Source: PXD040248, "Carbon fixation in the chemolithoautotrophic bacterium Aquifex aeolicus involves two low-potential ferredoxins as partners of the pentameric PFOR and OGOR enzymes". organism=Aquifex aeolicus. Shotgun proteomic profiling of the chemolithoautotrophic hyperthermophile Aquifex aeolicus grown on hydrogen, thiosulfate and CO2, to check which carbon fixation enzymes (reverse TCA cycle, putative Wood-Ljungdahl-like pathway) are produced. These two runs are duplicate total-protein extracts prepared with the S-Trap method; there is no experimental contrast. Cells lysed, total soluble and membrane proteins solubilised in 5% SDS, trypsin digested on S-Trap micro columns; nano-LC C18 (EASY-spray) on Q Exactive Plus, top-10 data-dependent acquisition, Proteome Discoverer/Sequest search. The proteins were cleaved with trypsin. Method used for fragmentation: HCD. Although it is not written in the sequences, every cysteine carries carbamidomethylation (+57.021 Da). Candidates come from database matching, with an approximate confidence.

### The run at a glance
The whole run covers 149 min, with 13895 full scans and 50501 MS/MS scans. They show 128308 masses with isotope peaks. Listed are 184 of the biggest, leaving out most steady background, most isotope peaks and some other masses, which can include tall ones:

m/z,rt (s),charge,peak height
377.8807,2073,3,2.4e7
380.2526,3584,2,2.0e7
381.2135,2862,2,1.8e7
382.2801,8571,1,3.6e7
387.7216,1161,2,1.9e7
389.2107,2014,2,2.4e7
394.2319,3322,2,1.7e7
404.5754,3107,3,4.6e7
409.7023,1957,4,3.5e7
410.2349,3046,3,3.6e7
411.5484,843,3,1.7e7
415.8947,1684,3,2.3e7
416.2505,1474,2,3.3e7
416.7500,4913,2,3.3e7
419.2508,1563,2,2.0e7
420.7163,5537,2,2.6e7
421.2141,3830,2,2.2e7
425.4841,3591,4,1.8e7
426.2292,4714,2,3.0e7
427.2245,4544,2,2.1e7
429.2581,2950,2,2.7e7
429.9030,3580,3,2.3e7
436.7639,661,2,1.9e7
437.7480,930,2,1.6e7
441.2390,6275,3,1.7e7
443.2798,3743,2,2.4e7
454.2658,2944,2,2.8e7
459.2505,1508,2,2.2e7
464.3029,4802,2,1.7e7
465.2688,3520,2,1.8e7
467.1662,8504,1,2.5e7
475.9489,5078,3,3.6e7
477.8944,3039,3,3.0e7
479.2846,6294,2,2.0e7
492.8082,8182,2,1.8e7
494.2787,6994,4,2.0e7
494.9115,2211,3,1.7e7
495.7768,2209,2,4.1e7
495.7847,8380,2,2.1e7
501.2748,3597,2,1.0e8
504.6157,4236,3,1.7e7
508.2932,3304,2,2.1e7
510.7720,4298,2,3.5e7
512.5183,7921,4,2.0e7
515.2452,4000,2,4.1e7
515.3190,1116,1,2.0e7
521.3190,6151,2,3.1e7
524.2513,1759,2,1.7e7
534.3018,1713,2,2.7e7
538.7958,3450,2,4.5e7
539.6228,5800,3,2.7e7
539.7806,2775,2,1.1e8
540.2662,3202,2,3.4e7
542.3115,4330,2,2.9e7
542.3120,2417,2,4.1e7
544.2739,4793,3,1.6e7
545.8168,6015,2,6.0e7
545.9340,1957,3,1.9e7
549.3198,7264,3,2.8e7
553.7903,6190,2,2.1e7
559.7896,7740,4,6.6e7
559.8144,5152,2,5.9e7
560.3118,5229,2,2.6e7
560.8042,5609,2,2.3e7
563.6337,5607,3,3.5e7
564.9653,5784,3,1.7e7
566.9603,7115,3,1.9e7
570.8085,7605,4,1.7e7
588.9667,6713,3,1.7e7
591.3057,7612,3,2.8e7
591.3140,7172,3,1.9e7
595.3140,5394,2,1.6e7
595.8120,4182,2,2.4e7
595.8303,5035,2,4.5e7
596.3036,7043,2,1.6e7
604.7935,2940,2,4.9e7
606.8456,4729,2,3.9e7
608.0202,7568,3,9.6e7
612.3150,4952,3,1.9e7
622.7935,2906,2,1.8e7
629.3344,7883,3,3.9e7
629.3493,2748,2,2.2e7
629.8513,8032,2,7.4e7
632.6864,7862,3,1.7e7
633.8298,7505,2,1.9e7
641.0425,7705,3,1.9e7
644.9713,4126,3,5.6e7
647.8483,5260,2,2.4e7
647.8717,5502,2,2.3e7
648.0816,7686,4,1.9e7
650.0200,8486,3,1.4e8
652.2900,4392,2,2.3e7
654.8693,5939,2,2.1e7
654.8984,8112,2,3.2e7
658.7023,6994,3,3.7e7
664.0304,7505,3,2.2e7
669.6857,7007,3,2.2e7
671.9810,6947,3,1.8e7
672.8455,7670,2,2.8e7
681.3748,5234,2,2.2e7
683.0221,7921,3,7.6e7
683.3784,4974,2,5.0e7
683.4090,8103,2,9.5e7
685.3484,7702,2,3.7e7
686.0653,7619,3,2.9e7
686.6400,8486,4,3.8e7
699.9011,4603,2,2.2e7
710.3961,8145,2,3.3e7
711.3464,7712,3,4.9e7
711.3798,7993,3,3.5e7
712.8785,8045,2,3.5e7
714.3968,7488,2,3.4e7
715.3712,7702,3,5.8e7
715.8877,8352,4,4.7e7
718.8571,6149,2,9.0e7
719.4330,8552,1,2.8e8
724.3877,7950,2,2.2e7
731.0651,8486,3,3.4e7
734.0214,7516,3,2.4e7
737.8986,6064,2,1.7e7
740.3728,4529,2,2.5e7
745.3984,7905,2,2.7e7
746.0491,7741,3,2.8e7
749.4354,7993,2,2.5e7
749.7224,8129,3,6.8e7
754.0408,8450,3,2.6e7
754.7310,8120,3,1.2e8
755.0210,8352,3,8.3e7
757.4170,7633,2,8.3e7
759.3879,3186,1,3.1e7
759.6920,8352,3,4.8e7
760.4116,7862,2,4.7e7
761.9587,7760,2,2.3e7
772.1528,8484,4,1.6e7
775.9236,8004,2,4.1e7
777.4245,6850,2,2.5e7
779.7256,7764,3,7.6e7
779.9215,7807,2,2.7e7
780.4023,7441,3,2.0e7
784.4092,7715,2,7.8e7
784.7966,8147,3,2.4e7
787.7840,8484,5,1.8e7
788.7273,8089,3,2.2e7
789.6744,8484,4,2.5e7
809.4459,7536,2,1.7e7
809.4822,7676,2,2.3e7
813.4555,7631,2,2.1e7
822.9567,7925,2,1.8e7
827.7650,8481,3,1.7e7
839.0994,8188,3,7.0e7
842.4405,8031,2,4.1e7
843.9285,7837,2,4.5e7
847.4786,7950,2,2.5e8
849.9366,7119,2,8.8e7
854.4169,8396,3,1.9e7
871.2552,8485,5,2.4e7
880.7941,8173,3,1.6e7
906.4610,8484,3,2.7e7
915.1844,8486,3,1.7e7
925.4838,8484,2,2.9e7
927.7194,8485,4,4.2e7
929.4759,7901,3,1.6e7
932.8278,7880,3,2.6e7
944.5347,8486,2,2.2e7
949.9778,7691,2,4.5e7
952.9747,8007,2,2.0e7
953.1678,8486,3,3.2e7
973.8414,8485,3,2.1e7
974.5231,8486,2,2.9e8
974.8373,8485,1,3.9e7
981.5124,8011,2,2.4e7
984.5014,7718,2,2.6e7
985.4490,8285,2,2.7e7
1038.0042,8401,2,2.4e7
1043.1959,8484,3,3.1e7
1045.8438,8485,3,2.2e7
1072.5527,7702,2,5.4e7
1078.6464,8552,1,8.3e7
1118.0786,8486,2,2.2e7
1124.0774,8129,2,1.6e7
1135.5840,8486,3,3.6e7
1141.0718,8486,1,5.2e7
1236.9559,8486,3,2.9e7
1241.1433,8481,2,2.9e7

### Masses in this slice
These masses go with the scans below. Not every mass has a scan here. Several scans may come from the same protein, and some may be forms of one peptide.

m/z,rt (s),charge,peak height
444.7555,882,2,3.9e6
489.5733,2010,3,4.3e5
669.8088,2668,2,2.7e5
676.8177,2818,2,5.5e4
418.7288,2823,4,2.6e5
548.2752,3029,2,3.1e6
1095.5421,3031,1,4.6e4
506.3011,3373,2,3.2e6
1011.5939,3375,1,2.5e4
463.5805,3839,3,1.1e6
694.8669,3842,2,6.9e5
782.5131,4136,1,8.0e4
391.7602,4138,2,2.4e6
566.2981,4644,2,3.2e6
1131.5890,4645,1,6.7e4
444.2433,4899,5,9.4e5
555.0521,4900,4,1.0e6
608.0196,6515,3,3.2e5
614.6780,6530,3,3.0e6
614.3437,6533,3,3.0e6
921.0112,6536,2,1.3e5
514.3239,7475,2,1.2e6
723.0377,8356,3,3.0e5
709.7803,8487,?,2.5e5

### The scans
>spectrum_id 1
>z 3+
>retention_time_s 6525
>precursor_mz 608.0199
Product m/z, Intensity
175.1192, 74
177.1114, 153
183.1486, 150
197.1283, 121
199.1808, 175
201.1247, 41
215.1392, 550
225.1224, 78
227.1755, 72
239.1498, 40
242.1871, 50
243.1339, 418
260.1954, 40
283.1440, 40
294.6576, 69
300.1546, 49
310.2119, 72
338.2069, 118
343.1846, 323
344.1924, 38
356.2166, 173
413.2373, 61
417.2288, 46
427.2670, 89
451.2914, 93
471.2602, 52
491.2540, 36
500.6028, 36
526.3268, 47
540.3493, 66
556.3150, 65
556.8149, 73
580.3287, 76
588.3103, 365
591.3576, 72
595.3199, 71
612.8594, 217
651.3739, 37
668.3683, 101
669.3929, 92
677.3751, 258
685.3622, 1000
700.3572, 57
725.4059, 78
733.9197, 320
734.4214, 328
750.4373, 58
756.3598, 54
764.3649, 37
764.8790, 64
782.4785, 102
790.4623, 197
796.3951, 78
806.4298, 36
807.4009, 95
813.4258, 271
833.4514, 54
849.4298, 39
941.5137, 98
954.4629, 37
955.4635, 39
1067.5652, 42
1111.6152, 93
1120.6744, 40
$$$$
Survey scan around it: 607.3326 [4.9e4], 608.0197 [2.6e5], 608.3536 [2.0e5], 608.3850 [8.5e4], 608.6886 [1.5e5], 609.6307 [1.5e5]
Assignments: 175.12 (y1); 491.25 (y5); 588.31 (y6); 294.66 (y6 2+); 685.36 (y7); 343.18 (y7 2+); 813.43 (y8); 941.51 (y9); 471.26 (y9 2+); 1111.62 (y11); 556.32 (y11 2+); 612.86 (y12 2+); 677.38 (y13 2+); 733.92 (y14 2+); 790.46 (y15 2+); 243.13 (b2); 356.22 (b3); 796.40 (y8-NH3); 668.37 (y13-H2O 2+); 725.41 (y14-NH3 2+); 225.12 (b2-H2O); 338.21 (b3-H2O); 451.29 (b4-H2O); 580.33 (b5-H2O); 750.44 (b7-H2O); 1120.67 (b10-NH3); 215.14 (a2); 199.18 (int. LI-CO); 227.18 (int. LI); 242.19 (int. LK); 300.15 (int. ELG); 413.24 (int. IELG); 427.27 (int. GLKQ); 556.81 (y11 2+ isotope); 734.42 (y14 2+ isotope)
Interpretation: ELIIELGLKQPPSGTAR
Chance of being right: 0.99

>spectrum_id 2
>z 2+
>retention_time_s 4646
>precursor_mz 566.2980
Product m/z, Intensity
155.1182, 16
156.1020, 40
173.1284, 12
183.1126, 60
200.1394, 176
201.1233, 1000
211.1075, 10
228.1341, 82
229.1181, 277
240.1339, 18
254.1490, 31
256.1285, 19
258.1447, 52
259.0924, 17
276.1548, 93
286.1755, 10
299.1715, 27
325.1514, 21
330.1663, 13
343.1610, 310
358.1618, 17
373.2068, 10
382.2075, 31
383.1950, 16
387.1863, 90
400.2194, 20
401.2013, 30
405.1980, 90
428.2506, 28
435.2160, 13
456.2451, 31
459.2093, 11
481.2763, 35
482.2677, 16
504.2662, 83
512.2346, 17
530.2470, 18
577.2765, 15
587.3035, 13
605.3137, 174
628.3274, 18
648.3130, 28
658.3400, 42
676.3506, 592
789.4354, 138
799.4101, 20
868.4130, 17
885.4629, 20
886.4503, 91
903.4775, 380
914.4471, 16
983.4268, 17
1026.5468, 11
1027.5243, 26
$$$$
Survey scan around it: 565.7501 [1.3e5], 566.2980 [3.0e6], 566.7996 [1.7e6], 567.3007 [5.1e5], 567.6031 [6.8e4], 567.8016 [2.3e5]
Assignments: 276.15 (y2); 405.20 (y3); 504.27 (y4); 605.31 (y5); 676.35 (y6); 789.44 (y7); 903.48 (y8); 229.12 (b2); 343.16 (b3); 456.25 (b4); 628.33 (b6); 258.14 (y2-H2O); 387.19 (y3-H2O); 587.30 (y5-H2O); 658.34 (y6-H2O); 330.17 (y6-NH3 2+); 885.46 (y8-H2O); 886.45 (y8-NH3); 211.11 (b2-H2O); 325.15 (b3-H2O); 201.12 (a2); 428.25 (a4); 200.14 (int. IN-CO); 228.13 (int. IN); 259.09 (int. EE); 286.18 (int. IAT); 299.17 (int. NIA); 358.16 (int. VEE); 400.22 (int. NIAT); 401.20 (int. ATVE); 459.21 (int. TVEE)
Interpretation: DINIATVEEK
Chance of being right: 0.99

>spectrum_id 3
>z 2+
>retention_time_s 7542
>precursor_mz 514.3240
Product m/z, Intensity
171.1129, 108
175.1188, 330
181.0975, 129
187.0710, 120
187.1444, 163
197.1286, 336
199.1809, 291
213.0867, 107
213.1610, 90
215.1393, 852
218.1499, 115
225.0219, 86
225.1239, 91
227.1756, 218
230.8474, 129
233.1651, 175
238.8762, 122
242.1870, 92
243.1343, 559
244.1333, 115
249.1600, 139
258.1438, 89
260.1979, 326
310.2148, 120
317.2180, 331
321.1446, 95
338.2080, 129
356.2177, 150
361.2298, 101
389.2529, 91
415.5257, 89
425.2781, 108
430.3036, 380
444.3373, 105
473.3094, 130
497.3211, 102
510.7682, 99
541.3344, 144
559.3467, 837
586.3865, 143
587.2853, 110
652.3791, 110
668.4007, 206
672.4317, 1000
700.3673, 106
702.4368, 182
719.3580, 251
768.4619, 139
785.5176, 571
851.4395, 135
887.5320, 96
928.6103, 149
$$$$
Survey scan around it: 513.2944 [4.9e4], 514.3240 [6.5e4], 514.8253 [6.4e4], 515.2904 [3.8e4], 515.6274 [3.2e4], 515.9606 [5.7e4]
Against scan 1, the neutral mass is about 794.40 Da lighter. The peaks in common include that scan's b2 and b3. Shifted by that mass: scan 1's y11 to 317.22 (y3 here).
Assignments: 260.20 (y2); 317.22 (y3); 430.30 (y4); 559.35 (y5); 672.43 (y6); 785.52 (y7); 243.13 (b2); 356.22 (b3); 242.19 (y2-H2O); 541.33 (y5-H2O); 225.12 (b2-H2O); 338.21 (b3-H2O); 215.14 (a2); 171.11 (int. LG); 199.18 (int. LI-CO); 227.18 (int. LI)
Interpretation: ELIIELGLK
Chance of being right: 0.99

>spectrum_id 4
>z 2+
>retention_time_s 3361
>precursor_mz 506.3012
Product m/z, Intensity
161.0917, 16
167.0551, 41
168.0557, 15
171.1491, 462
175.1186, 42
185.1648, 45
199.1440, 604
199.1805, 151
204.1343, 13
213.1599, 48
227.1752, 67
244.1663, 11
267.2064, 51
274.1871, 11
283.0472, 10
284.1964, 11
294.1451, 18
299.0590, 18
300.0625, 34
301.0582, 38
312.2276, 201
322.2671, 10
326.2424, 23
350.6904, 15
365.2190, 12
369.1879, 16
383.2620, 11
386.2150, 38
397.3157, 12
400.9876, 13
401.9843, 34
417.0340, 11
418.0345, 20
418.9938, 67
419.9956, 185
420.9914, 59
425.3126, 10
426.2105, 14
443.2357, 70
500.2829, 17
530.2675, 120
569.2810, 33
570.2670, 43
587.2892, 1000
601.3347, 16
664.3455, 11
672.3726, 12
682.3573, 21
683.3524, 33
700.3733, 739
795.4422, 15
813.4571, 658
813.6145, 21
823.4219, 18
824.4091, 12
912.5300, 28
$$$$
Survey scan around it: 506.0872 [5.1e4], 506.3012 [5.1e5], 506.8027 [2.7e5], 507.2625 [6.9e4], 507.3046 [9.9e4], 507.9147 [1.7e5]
Assignments: 175.12 (y1); 386.22 (y3); 443.24 (y4); 530.27 (y5); 587.29 (y6); 294.15 (y6 2+); 700.37 (y7); 350.69 (y7 2+); 813.46 (y8); 912.53 (y9); 199.14 (b2); 312.23 (b3); 425.31 (b4); 369.19 (y3-NH3); 426.21 (y4-NH3); 569.28 (y6-H2O); 570.27 (y6-NH3); 682.36 (y7-H2O); 683.35 (y7-NH3); 795.44 (y8-H2O); 171.15 (a2); 397.32 (a4); 185.16 (int. VI-CO); 199.18 (int. IL-CO); 213.16 (int. VI); 227.18 (int. IL); 284.20 (int. ILG); 326.24 (int. VIL); 383.26 (int. VILG)
Interpretation: VVILGSGPNR
Chance of being right: 0.99

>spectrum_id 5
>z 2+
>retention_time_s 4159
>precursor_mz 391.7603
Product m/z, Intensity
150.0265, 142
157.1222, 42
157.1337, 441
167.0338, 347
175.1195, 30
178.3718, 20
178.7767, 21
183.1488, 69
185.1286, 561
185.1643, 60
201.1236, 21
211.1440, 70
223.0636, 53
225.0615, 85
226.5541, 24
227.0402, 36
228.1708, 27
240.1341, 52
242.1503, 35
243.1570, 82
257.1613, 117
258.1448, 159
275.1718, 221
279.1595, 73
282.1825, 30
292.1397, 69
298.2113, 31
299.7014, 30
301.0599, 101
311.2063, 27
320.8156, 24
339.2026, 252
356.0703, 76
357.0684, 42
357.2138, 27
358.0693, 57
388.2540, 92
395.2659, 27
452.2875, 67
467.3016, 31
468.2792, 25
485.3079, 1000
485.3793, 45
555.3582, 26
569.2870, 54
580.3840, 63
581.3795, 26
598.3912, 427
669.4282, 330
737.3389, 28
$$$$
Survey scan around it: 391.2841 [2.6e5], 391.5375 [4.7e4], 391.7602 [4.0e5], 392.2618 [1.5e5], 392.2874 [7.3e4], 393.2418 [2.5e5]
Assignments: 275.17 (y2); 388.25 (y3); 485.31 (y4); 243.16 (y4 2+); 598.39 (y5); 299.70 (y5 2+); 669.43 (y6); 185.13 (b2); 298.21 (b3); 395.27 (b4); 257.16 (y2-H2O); 258.14 (y2-NH3); 468.28 (y4-NH3); 157.13 (a2); 183.15 (int. LP-CO); 211.14 (int. LP); 242.15 (int. LQ); 282.18 (int. ALP); 339.20 (int. PLQ); 452.29 (int. LPLQ)
Interpretation: LALPLQK
Chance of being right: 0.99

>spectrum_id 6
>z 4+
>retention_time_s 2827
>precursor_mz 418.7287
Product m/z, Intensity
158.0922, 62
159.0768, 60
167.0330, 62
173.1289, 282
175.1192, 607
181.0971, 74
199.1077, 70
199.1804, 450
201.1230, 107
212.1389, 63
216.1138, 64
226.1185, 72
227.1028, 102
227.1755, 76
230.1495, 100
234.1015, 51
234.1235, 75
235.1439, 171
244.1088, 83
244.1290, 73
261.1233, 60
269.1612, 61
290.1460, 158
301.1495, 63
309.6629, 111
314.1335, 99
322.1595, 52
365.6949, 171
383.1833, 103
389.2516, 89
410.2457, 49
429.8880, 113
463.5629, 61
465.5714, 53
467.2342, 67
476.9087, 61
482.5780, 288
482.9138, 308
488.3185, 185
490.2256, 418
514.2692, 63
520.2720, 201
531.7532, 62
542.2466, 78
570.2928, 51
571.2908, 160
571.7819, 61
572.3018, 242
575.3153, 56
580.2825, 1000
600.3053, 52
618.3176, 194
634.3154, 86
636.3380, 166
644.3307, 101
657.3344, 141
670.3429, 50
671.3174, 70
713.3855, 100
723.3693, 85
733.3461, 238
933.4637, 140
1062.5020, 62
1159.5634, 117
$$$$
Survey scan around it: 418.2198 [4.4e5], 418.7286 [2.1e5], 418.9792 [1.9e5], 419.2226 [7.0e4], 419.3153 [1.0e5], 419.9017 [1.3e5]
Assignments: 175.12 (y1); 290.15 (y2); 490.23 (y4); 618.32 (y5); 309.66 (y5 2+); 733.35 (y6); 933.46 (y8); 467.23 (y8 2+); 1062.50 (y9); 531.75 (y9 2+); 1159.56 (y10); 580.28 (y10 2+); 644.33 (y11 2+); 429.89 (y11 3+); 723.37 (y13 2+); 482.58 (y13 3+); 520.27 (y14 3+); 227.18 (b2); 158.09 (y1-NH3); 600.31 (y5-H2O); 301.15 (y5-NH3 2+); 199.18 (a2); 159.08 (int. GT); 173.13 (int. SI-CO); 199.11 (int. PE-CO); 201.12 (int. SI); 212.14 (int. TK-H2O); 227.10 (int. PE); 230.15 (int. TK); 244.13 (int. DK); 314.13 (int. PES); 542.25 (int. PESID); 670.34 (int. PESIDK); 482.91 (y13 3+ isotope)
Interpretation: ILGTKPESIDKAEDR
Chance of being right: 0.99

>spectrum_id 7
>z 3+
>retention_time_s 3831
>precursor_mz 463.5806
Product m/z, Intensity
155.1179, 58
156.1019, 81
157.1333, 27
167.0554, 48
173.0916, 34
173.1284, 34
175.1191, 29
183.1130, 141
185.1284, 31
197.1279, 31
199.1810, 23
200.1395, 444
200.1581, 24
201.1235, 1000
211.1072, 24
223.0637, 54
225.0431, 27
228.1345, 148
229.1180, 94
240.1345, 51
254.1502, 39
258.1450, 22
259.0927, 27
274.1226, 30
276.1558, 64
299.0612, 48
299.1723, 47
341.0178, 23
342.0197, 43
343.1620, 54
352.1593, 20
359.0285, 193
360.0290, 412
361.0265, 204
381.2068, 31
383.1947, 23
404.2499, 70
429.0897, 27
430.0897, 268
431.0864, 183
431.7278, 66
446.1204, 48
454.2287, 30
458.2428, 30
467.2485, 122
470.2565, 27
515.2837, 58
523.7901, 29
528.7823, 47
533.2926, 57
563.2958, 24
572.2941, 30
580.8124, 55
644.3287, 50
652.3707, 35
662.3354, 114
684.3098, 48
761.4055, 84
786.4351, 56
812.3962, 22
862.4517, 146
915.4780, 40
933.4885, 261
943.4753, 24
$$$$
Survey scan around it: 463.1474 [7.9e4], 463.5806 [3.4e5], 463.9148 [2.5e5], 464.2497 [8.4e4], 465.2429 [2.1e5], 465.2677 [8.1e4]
Relative to scan 2, this peptide measures about 257.14 Da heavier. Recurring here: scan 2's b2 and b3. Moved by the same mass: scan 2's y2 to 533.29 (y4 here), y3 to 662.34 (y5 here), y4 to 761.41 (y6 here), y5 to 862.45 (y7 here), y6 to 933.49 (y8 here).
Assignments: 276.16 (y2); 404.25 (y3); 533.29 (y4); 662.34 (y5); 761.41 (y6); 381.21 (y6 2+); 862.45 (y7); 431.73 (y7 2+); 933.49 (y8); 467.25 (y8 2+); 523.79 (y9 2+); 580.81 (y10 2+); 229.12 (b2); 343.16 (b3); 258.15 (y2-H2O); 515.28 (y4-H2O); 644.33 (y5-H2O); 915.48 (y8-H2O); 458.24 (y8-H2O 2+); 572.29 (y10-NH3 2+); 211.11 (b2-H2O); 201.12 (a2); 157.13 (int. IA-CO); 173.09 (int. AT); 185.13 (int. IA); 200.14 (int. IN-CO); 228.13 (int. IN); 259.09 (int. EE); 299.17 (int. NIA)
Interpretation: DINIATVEEKKE
Chance of being right: 0.99

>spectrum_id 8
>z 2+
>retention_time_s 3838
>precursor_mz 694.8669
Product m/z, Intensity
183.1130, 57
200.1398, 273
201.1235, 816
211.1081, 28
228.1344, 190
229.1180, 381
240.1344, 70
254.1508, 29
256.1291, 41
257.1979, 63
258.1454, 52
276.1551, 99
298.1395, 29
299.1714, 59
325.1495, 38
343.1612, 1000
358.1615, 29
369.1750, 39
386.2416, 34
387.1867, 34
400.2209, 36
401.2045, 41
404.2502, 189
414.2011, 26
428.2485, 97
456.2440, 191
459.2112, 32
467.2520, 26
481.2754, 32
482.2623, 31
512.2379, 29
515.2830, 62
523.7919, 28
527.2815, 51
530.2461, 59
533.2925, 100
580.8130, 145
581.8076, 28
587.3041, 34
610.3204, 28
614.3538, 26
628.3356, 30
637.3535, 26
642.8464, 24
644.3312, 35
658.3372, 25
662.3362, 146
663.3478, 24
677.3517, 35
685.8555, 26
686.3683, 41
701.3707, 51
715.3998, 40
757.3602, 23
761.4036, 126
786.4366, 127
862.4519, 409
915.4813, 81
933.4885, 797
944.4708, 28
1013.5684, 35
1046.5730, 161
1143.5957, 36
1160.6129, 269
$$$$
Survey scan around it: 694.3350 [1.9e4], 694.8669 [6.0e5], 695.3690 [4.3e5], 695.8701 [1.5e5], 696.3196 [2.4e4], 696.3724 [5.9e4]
The same neutral mass as scan 7, at another charge and at about the same time. Recurring here: that scan's y4, y5, y6, y7, y8, y8 2+, y9 2+ and y10 2+.
Assignments: 276.16 (y2); 404.25 (y3); 533.29 (y4); 662.34 (y5); 761.40 (y6); 862.45 (y7); 933.49 (y8); 467.25 (y8 2+); 1046.57 (y9); 523.79 (y9 2+); 1160.61 (y10); 580.81 (y10 2+); 637.35 (y11 2+); 229.12 (b2); 343.16 (b3); 456.24 (b4); 527.28 (b5); 628.34 (b6); 258.15 (y2-H2O); 386.24 (y3-H2O); 515.28 (y4-H2O); 644.33 (y5-H2O); 915.48 (y8-H2O); 1143.60 (y10-NH3); 211.11 (b2-H2O); 325.15 (b3-H2O); 610.32 (b6-H2O); 201.12 (a2); 428.25 (a4); 685.86 (parent-H2O 2+); 200.14 (int. IN-CO); 228.13 (int. IN); 257.20 (int. KK); 299.17 (int. NIA); 358.16 (int. VEE); 369.18 (int. EEK-H2O); 387.19 (int. EEK); 400.22 (int. NIAT); 401.20 (int. ATVE); 459.21 (int. TVEE)
Interpretation: DINIATVEEKKE
Chance of being right: 0.99

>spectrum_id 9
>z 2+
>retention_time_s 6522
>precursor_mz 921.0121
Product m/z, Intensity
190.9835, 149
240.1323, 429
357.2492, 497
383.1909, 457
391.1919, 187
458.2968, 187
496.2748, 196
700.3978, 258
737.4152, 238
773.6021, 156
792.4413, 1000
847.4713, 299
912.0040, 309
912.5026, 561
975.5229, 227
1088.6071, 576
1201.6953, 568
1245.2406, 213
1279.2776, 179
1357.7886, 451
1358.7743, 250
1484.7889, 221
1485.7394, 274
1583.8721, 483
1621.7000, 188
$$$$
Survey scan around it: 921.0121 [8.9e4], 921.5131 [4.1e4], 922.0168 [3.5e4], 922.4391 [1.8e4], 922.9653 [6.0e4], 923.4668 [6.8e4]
Assignments: 357.25 (y3); 458.30 (y4); 700.40 (y7); 847.47 (y8); 975.52 (y9); 1088.61 (y10); 1201.70 (y11); 1357.79 (y13); 1583.87 (y15); 792.44 (y15 2+); 1484.79 (b14); 240.13 (b2-H2O); 912.00 (parent-H2O 2+); 912.50 (parent-NH3 2+); 383.19 (int. PEGV); 496.27 (int. PEGVI)
Interpretation: EKPEGVILQFGGQTPLK
Chance of being right: 0.99

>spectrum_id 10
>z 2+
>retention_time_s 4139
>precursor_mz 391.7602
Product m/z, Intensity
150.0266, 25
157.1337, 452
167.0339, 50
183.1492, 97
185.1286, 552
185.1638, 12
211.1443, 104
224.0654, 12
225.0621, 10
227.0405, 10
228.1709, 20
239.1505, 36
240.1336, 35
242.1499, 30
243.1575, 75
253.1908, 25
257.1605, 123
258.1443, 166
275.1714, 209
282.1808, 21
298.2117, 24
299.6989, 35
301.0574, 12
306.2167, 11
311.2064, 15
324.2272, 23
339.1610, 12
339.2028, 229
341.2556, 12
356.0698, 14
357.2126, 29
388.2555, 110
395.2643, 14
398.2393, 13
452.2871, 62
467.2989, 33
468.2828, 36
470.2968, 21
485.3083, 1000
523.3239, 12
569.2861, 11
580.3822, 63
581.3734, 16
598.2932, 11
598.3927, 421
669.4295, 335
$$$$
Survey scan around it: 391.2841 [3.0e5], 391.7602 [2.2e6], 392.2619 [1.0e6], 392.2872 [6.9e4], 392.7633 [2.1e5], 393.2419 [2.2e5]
The same precursor as scan 5 and at about the same time. The peaks in common include that scan's b4, y2, y3, y4, y4 2+, y5, y5 2+ and y6.
Assignments: 275.17 (y2); 388.26 (y3); 485.31 (y4); 243.16 (y4 2+); 598.39 (y5); 299.70 (y5 2+); 669.43 (y6); 185.13 (b2); 298.21 (b3); 395.26 (b4); 257.16 (y2-H2O); 258.14 (y2-NH3); 467.30 (y4-H2O); 468.28 (y4-NH3); 157.13 (a2); 183.15 (int. LP-CO); 211.14 (int. LP); 242.15 (int. LQ); 282.18 (int. ALP); 324.23 (int. LPL); 339.20 (int. PLQ); 452.29 (int. LPLQ)
Interpretation: LALPLQK
Chance of being right: 0.99

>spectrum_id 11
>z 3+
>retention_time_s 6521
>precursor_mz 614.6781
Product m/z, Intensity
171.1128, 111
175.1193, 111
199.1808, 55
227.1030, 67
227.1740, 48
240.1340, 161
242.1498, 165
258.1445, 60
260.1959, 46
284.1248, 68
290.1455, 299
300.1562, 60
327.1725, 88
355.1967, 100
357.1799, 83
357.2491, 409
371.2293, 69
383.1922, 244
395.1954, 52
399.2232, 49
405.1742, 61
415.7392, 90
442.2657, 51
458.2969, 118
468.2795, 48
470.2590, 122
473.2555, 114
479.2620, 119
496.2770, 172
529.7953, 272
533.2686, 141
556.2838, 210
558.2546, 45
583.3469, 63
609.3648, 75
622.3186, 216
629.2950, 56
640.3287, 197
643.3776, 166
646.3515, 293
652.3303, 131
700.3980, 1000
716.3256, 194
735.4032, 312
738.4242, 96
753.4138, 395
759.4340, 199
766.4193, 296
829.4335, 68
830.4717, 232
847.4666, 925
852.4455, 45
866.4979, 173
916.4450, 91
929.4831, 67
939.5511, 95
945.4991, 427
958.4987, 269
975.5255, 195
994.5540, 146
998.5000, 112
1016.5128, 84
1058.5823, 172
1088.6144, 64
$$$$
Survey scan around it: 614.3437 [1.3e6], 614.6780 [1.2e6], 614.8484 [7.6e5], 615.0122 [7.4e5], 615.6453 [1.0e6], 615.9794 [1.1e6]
Assignments: 260.20 (y2); 357.25 (y3); 458.30 (y4); 643.38 (y6); 700.40 (y7); 847.47 (y8); 975.53 (y9); 1088.61 (y10); 496.28 (y14 3+); 258.14 (b2); 355.20 (b3); 640.33 (b6); 753.41 (b7); 866.50 (b8); 994.55 (b9); 958.50 (y9-NH3); 479.26 (y9-H2O 2+); 240.13 (b2-H2O); 622.32 (b6-H2O); 735.40 (b7-H2O); 199.18 (int. IL-CO); 227.10 (int. PE); 227.17 (int. IL); 242.15 (int. LQ); 284.12 (int. PEG); 383.19 (int. PEGV); 399.22 (int. EGVI)
Interpretation: EKPEGVILQFGGQTPLK via the M+1 peak
Chance of being right: 0.99

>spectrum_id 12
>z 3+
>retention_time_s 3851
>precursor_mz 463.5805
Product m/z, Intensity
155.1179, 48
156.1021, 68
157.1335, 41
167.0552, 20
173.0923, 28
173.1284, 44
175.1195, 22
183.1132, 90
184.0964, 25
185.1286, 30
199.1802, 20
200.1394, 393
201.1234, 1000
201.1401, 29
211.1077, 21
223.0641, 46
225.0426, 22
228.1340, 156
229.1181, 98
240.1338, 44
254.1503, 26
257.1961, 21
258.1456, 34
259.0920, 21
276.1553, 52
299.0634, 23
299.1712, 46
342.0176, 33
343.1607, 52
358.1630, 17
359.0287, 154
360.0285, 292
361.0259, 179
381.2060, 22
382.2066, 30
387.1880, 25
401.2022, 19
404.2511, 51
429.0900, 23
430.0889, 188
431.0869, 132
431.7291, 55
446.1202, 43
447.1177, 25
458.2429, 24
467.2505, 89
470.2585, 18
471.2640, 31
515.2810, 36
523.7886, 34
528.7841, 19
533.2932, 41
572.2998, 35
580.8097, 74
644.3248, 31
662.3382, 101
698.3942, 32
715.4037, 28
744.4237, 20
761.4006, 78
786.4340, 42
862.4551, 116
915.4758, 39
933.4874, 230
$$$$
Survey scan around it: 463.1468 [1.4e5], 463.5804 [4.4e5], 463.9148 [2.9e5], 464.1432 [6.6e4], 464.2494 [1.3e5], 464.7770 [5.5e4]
The same precursor as scan 7 and at about the same time. The peaks in common include that scan's y6, y6 2+, y7, y7 2+, y8, y8 2+, y9 2+ and y10 2+.
Assignments: 276.16 (y2); 404.25 (y3); 533.29 (y4); 662.34 (y5); 761.40 (y6); 381.21 (y6 2+); 862.46 (y7); 431.73 (y7 2+); 933.49 (y8); 467.25 (y8 2+); 523.79 (y9 2+); 580.81 (y10 2+); 229.12 (b2); 343.16 (b3); 258.15 (y2-H2O); 515.28 (y4-H2O); 644.32 (y5-H2O); 915.48 (y8-H2O); 458.24 (y8-H2O 2+); 572.30 (y10-NH3 2+); 211.11 (b2-H2O); 201.12 (a2); 157.13 (int. IA-CO); 173.09 (int. AT); 185.13 (int. IA); 200.14 (int. IN-CO); 228.13 (int. IN); 257.20 (int. KK); 259.09 (int. EE); 299.17 (int. NIA); 358.16 (int. VEE); 387.19 (int. EEK); 401.20 (int. ATVE)
Interpretation: DINIATVEEKKE
Chance of being right: 0.99

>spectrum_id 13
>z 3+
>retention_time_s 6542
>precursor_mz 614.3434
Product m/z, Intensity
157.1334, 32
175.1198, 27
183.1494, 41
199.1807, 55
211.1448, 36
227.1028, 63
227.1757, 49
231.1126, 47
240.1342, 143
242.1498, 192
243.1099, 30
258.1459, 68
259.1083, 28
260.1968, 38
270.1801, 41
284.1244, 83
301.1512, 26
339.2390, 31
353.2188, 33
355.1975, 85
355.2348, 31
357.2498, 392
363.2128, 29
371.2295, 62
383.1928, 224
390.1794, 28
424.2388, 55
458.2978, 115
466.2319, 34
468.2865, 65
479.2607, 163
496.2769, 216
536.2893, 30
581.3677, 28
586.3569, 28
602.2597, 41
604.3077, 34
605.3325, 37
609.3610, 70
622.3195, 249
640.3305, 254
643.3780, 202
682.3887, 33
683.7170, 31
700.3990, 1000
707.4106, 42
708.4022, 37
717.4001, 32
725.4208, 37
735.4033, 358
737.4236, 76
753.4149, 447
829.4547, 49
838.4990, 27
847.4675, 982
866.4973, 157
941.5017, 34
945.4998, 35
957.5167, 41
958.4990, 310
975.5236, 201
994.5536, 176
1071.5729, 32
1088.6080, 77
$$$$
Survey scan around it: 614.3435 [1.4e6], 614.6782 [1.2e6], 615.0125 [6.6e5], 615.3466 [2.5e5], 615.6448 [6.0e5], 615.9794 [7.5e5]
The same neutral mass as scan 9, in a different charge state and at about the same time. Shared peaks include that scan's y3, y4, y7, y8, y9 and y10.
Assignments: 260.20 (y2); 357.25 (y3); 458.30 (y4); 586.36 (y5); 643.38 (y6); 700.40 (y7); 847.47 (y8); 424.24 (y8 2+); 975.52 (y9); 1088.61 (y10); 496.28 (y14 3+); 258.15 (b2); 355.20 (b3); 640.33 (b6); 753.41 (b7); 866.50 (b8); 994.55 (b9); 339.24 (y3-H2O); 682.39 (y7-H2O); 829.45 (y8-H2O); 957.52 (y9-H2O); 958.50 (y9-NH3); 479.26 (y9-H2O 2+); 240.13 (b2-H2O); 466.23 (b4-H2O); 622.32 (b6-H2O); 735.40 (b7-H2O); 725.42 (a7); 838.50 (a8); 183.15 (int. PL-CO); 199.18 (int. IL-CO); 211.14 (int. PL); 227.10 (int. PE); 227.18 (int. IL); 242.15 (int. LQ); 243.11 (int. GGQ); 270.18 (int. GVI); 284.12 (int. PEG); 355.23 (int. ILQ); 383.19 (int. PEGV); 390.18 (int. QFGG); 609.36 (int. PEGVIL)
Interpretation: EKPEGVILQFGGQTPLK
Chance of being right: 0.99

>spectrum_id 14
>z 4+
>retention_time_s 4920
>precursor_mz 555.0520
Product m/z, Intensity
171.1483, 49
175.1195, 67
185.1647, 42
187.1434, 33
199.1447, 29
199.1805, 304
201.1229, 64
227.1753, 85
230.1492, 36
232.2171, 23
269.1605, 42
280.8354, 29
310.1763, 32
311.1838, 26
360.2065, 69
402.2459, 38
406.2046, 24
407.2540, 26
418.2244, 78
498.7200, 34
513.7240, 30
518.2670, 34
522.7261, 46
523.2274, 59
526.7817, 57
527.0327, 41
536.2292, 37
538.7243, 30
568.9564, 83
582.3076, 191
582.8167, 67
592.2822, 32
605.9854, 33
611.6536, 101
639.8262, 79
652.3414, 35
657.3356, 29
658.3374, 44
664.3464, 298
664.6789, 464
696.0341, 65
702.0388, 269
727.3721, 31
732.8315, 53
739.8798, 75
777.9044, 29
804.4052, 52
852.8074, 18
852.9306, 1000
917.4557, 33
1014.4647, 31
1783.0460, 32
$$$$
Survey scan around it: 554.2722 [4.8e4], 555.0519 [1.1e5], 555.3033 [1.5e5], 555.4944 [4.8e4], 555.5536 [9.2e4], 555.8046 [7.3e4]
Compared with scan 6, this peptide measures about 545.29 Da heavier. Shared peaks include that scan's b2 and y1. Shifted by that mass, divided by the ion's charge: that scan's y5 2+ to 582.31 (y9 2+ here), y8 2+ to 739.88 (y12 2+ here), y9 2+ to 804.41 (y13 2+ here), y10 2+ to 852.93 (y14 2+ here), y11 3+ to 611.65 (y15 3+ here).
Assignments: 175.12 (y1); 418.22 (y6 2+); 518.27 (y8 2+); 582.31 (y9 2+); 639.83 (y10 2+); 739.88 (y12 2+); 804.41 (y13 2+); 852.93 (y14 2+); 568.96 (y14 3+); 611.65 (y15 3+); 664.35 (y17 3+); 702.04 (y18 3+); 526.78 (y18 4+); 227.18 (b2); 199.18 (a2); 201.12 (int. SI); 230.15 (int. TK); 527.03 (y18 4+ isotope); 664.68 (y17 3+ isotope)
Interpretation: ILGTKPESIDKAEDRELFR
Chance of being right: 0.99

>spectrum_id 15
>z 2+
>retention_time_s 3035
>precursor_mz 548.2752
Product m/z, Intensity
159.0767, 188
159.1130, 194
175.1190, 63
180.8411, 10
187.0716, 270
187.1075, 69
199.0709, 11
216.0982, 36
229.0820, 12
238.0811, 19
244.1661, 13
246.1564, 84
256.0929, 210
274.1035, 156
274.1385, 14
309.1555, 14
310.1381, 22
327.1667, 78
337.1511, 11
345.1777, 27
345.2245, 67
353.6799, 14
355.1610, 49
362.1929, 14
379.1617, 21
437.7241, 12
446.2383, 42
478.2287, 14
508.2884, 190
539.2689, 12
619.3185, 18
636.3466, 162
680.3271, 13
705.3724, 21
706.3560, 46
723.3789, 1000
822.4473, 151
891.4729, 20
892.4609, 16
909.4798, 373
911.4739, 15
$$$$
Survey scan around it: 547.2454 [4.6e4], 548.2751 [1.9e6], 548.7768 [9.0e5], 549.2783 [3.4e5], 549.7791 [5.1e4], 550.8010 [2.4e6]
Assignments: 175.12 (y1); 246.16 (y2); 345.22 (y3); 508.29 (y4); 636.35 (y5); 723.38 (y6); 362.19 (y6 2+); 822.45 (y7); 909.48 (y8); 187.07 (b2); 274.10 (b3); 619.32 (y5-NH3); 705.37 (y6-H2O); 706.36 (y6-NH3); 353.68 (y6-NH3 2+); 891.47 (y8-H2O); 892.46 (y8-NH3); 446.24 (y8-H2O 2+); 256.09 (b3-H2O); 355.16 (b4-H2O); 159.08 (a2); 539.27 (parent-H2O 2+); 159.11 (int. SV-CO); 187.11 (int. SV); 216.10 (int. SQ); 274.14 (int. SVS); 379.16 (int. SQY); 478.23 (int. VSQY)
Interpretation: GESVSQYVAR
Chance of being right: 0.99

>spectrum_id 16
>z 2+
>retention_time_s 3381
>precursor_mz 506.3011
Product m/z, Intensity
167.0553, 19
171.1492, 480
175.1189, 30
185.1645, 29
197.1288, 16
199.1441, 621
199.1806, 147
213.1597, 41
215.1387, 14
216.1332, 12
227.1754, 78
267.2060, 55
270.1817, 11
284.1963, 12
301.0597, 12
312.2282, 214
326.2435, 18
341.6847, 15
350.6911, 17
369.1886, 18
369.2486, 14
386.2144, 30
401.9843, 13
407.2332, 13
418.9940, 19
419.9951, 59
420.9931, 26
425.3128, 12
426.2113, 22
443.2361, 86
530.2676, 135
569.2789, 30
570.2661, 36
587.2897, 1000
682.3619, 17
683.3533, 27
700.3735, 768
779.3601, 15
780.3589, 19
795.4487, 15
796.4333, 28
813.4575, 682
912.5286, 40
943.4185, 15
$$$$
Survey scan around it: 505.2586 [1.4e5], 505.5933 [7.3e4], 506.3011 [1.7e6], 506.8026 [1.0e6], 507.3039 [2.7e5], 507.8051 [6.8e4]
The same precursor as scan 4 and at about the same time. The peaks in common include scan 4's y3, y4, y5, y6, y7, y7 2+, y8 and y9.
Assignments: 175.12 (y1); 386.21 (y3); 443.24 (y4); 530.27 (y5); 587.29 (y6); 700.37 (y7); 350.69 (y7 2+); 813.46 (y8); 407.23 (y8 2+); 912.53 (y9); 199.14 (b2); 312.23 (b3); 425.31 (b4); 369.19 (y3-NH3); 426.21 (y4-NH3); 569.28 (y6-H2O); 570.27 (y6-NH3); 682.36 (y7-H2O); 683.35 (y7-NH3); 341.68 (y7-H2O 2+); 795.45 (y8-H2O); 796.43 (y8-NH3); 171.15 (a2); 185.16 (int. VI-CO); 199.18 (int. IL-CO); 213.16 (int. VI); 227.18 (int. IL); 284.20 (int. ILG); 326.24 (int. VIL)
Interpretation: VVILGSGPNR
Chance of being right: 0.99

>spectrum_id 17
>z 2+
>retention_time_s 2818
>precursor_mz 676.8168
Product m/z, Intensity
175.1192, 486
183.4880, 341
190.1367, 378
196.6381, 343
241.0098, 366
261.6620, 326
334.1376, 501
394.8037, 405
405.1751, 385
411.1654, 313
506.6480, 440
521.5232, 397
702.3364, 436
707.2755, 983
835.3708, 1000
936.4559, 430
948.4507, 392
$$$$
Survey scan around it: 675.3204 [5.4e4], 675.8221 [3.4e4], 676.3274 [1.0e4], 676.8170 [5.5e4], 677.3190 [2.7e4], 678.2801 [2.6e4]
Assignments: 175.12 (y1); 707.28 (y5); 835.37 (y6); 948.45 (y7); 334.14 (b3); 405.18 (b4)
Interpretation: GFEALKE(+14.02)DCNR
Chance of being right: 0.45
Other candidates: GFEALKED(+14.02)CNR (confidence 0.40)

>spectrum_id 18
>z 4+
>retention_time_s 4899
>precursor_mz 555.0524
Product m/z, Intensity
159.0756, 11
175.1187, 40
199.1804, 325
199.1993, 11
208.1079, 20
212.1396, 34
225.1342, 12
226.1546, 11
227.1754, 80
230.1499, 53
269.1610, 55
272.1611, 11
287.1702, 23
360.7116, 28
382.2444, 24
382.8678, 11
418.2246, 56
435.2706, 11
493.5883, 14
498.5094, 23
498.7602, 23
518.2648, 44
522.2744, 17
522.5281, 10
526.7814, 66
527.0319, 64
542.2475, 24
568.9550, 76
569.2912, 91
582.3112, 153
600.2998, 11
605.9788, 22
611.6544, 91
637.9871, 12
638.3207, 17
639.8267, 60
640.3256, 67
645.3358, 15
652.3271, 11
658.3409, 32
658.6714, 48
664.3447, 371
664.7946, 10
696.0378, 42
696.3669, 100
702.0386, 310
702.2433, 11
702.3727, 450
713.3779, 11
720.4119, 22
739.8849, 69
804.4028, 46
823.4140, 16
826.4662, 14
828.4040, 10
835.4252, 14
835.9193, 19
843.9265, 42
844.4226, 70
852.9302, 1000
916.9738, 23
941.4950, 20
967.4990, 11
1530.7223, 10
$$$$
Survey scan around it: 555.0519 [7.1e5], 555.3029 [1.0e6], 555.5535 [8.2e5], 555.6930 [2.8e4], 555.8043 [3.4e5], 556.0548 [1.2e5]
The same precursor as scan 14 and at about the same time. Recurring here: scan 14's y12 2+, y13 2+, y14 2+, y14 3+, y15 3+, y17 3+, y18 3+ and y18 4+.
Assignments: 175.12 (y1); 435.27 (y3); 720.41 (y5); 360.71 (y5 2+); 418.22 (y6 2+); 518.26 (y8 2+); 582.31 (y9 2+); 639.83 (y10 2+); 696.37 (y11 2+); 739.88 (y12 2+); 493.59 (y12 3+); 804.40 (y13 2+); 852.93 (y14 2+); 568.96 (y14 3+); 916.97 (y15 2+); 611.65 (y15 3+); 967.50 (y16 2+); 645.34 (y16 3+); 664.34 (y17 3+); 498.51 (y17 4+); 702.04 (y18 3+); 526.78 (y18 4+); 227.18 (b2); 826.47 (b8); 843.93 (y14-H2O 2+); 844.42 (y14-NH3 2+); 199.18 (a2); 159.08 (int. GT); 212.14 (int. TK-H2O); 226.15 (int. KP); 230.15 (int. TK); 269.16 (int. GTK-H2O); 272.16 (int. LGT); 287.17 (int. GTK); 542.25 (int. PESID); 498.76 (y17 4+ isotope); 527.03 (y18 4+ isotope); 569.29 (y14 3+ isotope); 640.33 (y10 2+ isotope); 702.37 (y18 3+ isotope)
Interpretation: ILGTKPESIDKAEDRELFR
Chance of being right: 0.99

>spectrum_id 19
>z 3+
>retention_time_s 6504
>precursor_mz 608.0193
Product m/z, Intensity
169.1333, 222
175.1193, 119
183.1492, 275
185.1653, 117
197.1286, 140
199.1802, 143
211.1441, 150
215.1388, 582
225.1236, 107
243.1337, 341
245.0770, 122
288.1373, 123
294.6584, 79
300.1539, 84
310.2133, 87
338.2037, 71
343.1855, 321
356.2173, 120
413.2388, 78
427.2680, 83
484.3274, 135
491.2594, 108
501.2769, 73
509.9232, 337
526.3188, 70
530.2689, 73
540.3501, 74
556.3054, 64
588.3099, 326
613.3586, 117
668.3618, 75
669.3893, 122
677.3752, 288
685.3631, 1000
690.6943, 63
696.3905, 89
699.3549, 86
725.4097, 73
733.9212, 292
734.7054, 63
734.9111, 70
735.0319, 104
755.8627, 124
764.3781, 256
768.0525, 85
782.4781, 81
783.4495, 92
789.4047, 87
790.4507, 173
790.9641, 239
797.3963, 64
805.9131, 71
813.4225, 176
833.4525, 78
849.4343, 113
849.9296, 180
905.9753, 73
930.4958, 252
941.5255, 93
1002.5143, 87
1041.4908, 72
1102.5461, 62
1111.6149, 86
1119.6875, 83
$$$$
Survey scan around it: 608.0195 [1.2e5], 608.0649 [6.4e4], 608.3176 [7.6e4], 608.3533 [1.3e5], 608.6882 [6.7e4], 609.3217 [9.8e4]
The same precursor as scan 1 and at about the same time. Recurring here: that scan's y6 2+, y7, y7 2+, y8, y9, y11, y13 2+ and y14 2+.
Assignments: 175.12 (y1); 491.26 (y5); 588.31 (y6); 294.66 (y6 2+); 685.36 (y7); 343.19 (y7 2+); 813.42 (y8); 941.53 (y9); 1111.61 (y11); 677.38 (y13 2+); 733.92 (y14 2+); 243.13 (b2); 356.22 (b3); 725.41 (y14-NH3 2+); 225.12 (b2-H2O); 338.20 (b3-H2O); 1119.69 (b10-H2O); 215.14 (a2); 300.15 (int. ELG); 413.24 (int. IELG); 427.27 (int. GLKQ)
Interpretation: ELIIELGLKQPPSGTAR
Chance of being right: 0.99

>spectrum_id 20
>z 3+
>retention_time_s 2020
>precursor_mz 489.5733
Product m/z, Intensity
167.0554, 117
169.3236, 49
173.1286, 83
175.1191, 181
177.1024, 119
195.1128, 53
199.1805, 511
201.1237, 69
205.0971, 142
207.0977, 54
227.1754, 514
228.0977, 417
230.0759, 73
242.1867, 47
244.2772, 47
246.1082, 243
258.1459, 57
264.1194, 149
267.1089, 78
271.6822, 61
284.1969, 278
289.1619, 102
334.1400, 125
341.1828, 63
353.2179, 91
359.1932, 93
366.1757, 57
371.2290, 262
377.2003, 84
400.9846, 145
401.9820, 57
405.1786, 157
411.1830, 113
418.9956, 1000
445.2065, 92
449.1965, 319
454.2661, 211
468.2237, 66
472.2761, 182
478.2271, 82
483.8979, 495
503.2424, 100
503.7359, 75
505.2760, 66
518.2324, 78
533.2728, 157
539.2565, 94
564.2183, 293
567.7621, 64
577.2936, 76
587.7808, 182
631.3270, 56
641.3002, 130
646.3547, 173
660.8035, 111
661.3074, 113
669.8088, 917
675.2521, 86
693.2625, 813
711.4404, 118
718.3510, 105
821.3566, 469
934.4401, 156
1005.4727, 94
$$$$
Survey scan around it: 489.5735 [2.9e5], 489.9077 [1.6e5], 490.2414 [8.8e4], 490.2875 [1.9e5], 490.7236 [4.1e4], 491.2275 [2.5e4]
Assignments: 175.12 (y1); 289.16 (y2); 449.20 (y3); 564.22 (y4); 693.26 (y5); 821.36 (y6); 411.18 (y6 2+); 934.44 (y7); 1005.47 (y8); 503.24 (y8 2+); 567.76 (y9 2+); 641.30 (y10 2+); 669.81 (y11 2+); 533.27 (b5); 646.35 (b6); 675.25 (y5-H2O); 660.80 (y11-H2O 2+); 445.21 (b4-NH3); 505.28 (a5); 483.90 (parent-NH3 3+); 177.10 (int. GF-CO); 205.10 (int. GF); 242.19 (int. LK); 258.15 (int. KE); 334.14 (int. GFE); 353.22 (int. LKE-H2O); 371.23 (int. LKE); 405.18 (int. GFEA); 661.31 (y11-H2O 2+ isotope)
Interpretation: KGFEALKEDCNR
Chance of being right: 0.99

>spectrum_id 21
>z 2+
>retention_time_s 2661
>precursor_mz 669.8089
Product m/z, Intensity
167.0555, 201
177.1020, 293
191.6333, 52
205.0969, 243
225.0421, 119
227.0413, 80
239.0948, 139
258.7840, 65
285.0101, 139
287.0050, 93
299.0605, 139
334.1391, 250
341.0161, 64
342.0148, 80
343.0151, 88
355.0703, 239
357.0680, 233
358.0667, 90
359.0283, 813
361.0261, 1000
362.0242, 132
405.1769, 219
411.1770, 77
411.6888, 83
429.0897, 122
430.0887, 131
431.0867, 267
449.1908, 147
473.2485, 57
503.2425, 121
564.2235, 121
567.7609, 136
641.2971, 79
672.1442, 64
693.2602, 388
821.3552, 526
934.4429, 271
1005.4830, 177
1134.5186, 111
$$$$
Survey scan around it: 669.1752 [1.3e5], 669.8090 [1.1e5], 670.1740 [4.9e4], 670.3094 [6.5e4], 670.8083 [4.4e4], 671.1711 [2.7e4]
Compared with scan 20, the neutral mass is about 128.09 Da lighter. Shared peaks include scan 20's y5, y6, y6 2+, y7, y8, y8 2+, y9 2+ and y10 2+. Moved by the same mass: that scan's b5 to 405.18 (b4 here).
Assignments: 449.19 (y3); 564.22 (y4); 693.26 (y5); 821.36 (y6); 411.18 (y6 2+); 934.44 (y7); 1005.48 (y8); 503.24 (y8 2+); 1134.52 (y9); 567.76 (y9 2+); 641.30 (y10 2+); 205.10 (b2); 334.14 (b3); 405.18 (b4); 177.10 (a2)
Interpretation: GFEALKEDCNR
Chance of being right: 0.99

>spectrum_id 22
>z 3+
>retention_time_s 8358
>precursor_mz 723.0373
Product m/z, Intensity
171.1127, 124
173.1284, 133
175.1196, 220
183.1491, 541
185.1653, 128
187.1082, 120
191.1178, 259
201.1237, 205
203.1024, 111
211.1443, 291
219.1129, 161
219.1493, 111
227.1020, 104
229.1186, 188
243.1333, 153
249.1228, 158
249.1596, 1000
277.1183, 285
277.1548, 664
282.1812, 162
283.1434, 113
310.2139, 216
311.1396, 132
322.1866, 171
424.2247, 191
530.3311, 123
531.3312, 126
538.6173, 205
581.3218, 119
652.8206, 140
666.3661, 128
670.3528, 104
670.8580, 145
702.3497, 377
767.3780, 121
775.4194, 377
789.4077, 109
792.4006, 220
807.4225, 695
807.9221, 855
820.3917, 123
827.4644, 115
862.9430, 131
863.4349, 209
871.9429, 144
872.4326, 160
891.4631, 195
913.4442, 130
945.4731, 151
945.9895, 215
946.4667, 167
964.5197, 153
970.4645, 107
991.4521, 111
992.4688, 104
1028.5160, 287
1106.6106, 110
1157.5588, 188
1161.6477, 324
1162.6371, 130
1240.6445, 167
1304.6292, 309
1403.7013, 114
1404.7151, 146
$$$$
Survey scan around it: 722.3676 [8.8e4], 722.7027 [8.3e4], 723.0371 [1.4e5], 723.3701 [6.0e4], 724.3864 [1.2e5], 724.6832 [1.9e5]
Assignments: 175.12 (y1); 530.33 (y4); 792.40 (y6); 891.46 (y7); 1028.52 (y8); 1157.56 (y9); 1304.63 (y10); 652.82 (y10 2+); 1403.70 (y11); 702.35 (y11 2+); 807.42 (y13 2+); 871.94 (y14 2+); 945.47 (y15 2+); 277.15 (b2); 424.22 (b3); 827.46 (y7-CH4SO); 964.52 (y8-CH4SO); 670.35 (y11-CH4SO 2+); 775.42 (y13-CH4SO 2+); 862.94 (y14-H2O 2+); 863.43 (y14-NH3 2+); 249.16 (a2); 310.21 (int. PIV); 531.33 (y4 isotope); 670.86 (y11-CH4SO 2+ isotope); 807.92 (y13 2+ isotope); 1404.72 (y11 isotope)
Interpretation: LYFEPIVFEHVM(+15.99)DIIER via the M+1 peak
Chance of being right: 0.99

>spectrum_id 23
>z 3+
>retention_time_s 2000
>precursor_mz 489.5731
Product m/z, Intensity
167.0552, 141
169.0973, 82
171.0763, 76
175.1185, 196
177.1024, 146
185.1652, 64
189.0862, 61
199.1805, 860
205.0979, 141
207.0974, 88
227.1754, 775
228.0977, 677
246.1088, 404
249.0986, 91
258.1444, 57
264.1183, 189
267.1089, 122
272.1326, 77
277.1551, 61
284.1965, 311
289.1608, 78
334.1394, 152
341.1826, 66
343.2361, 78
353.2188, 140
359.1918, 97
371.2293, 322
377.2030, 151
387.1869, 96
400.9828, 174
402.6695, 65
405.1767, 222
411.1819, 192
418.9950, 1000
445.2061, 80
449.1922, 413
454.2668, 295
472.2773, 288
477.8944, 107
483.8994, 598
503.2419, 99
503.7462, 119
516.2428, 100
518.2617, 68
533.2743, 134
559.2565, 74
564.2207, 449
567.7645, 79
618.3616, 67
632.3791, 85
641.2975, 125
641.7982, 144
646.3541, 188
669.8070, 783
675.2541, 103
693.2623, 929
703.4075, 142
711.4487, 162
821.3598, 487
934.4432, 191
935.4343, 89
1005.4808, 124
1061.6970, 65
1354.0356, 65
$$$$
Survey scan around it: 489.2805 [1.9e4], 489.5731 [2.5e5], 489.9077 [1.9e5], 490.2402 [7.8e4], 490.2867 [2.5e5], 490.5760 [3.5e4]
Same precursor as scan 20 and at about the same time. Recurring here: that scan's y6, y6 2+, y7, y8, y8 2+, y9 2+, y10 2+ and y11 2+.
Assignments: 175.12 (y1); 289.16 (y2); 449.19 (y3); 564.22 (y4); 693.26 (y5); 821.36 (y6); 411.18 (y6 2+); 934.44 (y7); 1005.48 (y8); 503.24 (y8 2+); 567.76 (y9 2+); 641.30 (y10 2+); 669.81 (y11 2+); 533.27 (b5); 646.35 (b6); 272.13 (y2-NH3); 675.25 (y5-H2O); 402.67 (y6-NH3 2+); 559.26 (y9-NH3 2+); 169.10 (b2-NH3); 445.21 (b4-NH3); 516.24 (b5-NH3); 618.36 (a6); 483.90 (parent-NH3 3+); 177.10 (int. GF-CO); 205.10 (int. GF); 258.14 (int. KE); 334.14 (int. GFE); 353.22 (int. LKE-H2O); 371.23 (int. LKE); 405.18 (int. GFEA); 503.75 (y8 2+ isotope); 641.80 (y10 2+ isotope)
Interpretation: KGFEALKEDCNR
Chance of being right: 0.99

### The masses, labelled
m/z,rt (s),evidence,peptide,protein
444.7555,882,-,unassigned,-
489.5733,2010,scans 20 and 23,KGFEALKEDCNR,Thiamine-binding protein domain-containing protein (O67847)
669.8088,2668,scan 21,GFEALKEDCNR,Thiamine-binding protein domain-containing protein (O67847)
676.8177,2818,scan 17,GFEALKE(+14.02)DCNR (site uncertain),Thiamine-binding protein domain-containing protein (O67847)
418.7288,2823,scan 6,ILGTKPESIDKAEDR,carB2
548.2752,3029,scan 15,GESVSQYVAR,Thiamine-binding protein domain-containing protein (O67847)
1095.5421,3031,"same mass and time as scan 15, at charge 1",GESVSQYVAR,Thiamine-binding protein domain-containing protein (O67847)
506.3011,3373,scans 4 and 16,VVILGSGPNR,carB2
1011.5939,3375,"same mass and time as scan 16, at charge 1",VVILGSGPNR,carB2
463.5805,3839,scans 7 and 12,DINIATVEEKKE,Thiamine-binding protein domain-containing protein (O67847)
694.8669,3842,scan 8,DINIATVEEKKE,Thiamine-binding protein domain-containing protein (O67847)
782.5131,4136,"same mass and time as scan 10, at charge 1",LALPLQK,carB2
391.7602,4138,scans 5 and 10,LALPLQK,carB2
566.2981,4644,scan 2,DINIATVEEK,Thiamine-binding protein domain-containing protein (O67847)
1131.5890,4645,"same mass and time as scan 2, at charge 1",DINIATVEEK,Thiamine-binding protein domain-containing protein (O67847)
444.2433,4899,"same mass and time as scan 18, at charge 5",ILGTKPESIDKAEDRELFR,carB2
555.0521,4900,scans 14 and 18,ILGTKPESIDKAEDRELFR,carB2
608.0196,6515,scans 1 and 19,ELIIELGLKQPPSGTAR,carB2
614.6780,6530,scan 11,EKPEGVILQFGGQTPLK via the M+1 peak,carB2
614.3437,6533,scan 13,EKPEGVILQFGGQTPLK,carB2
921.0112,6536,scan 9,EKPEGVILQFGGQTPLK,carB2
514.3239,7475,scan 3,ELIIELGLK,carB2
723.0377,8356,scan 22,LYFEPIVFEHVM(+15.99)DIIER via the M+1 peak,carB2
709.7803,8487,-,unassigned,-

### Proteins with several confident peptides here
- Scans 1, 3, 4, 5, 6, 9, 10, 11, 13, 14, 16, 18, 19 and 22: 8 peptides of Carbamoyl phosphate synthase large chain, C-terminal section (carB2, O67233). These scans cover residues 5-14, 59-99 and 104-139 of its 537 residues.
- Scans 2, 7, 8, 12, 15, 17, 20, 21 and 23: 5 peptides of Thiamine-binding protein domain-containing protein (aq_2067, O67847). These scans cover residues 60-69, 104-115 and 146-157 of its 157 residues.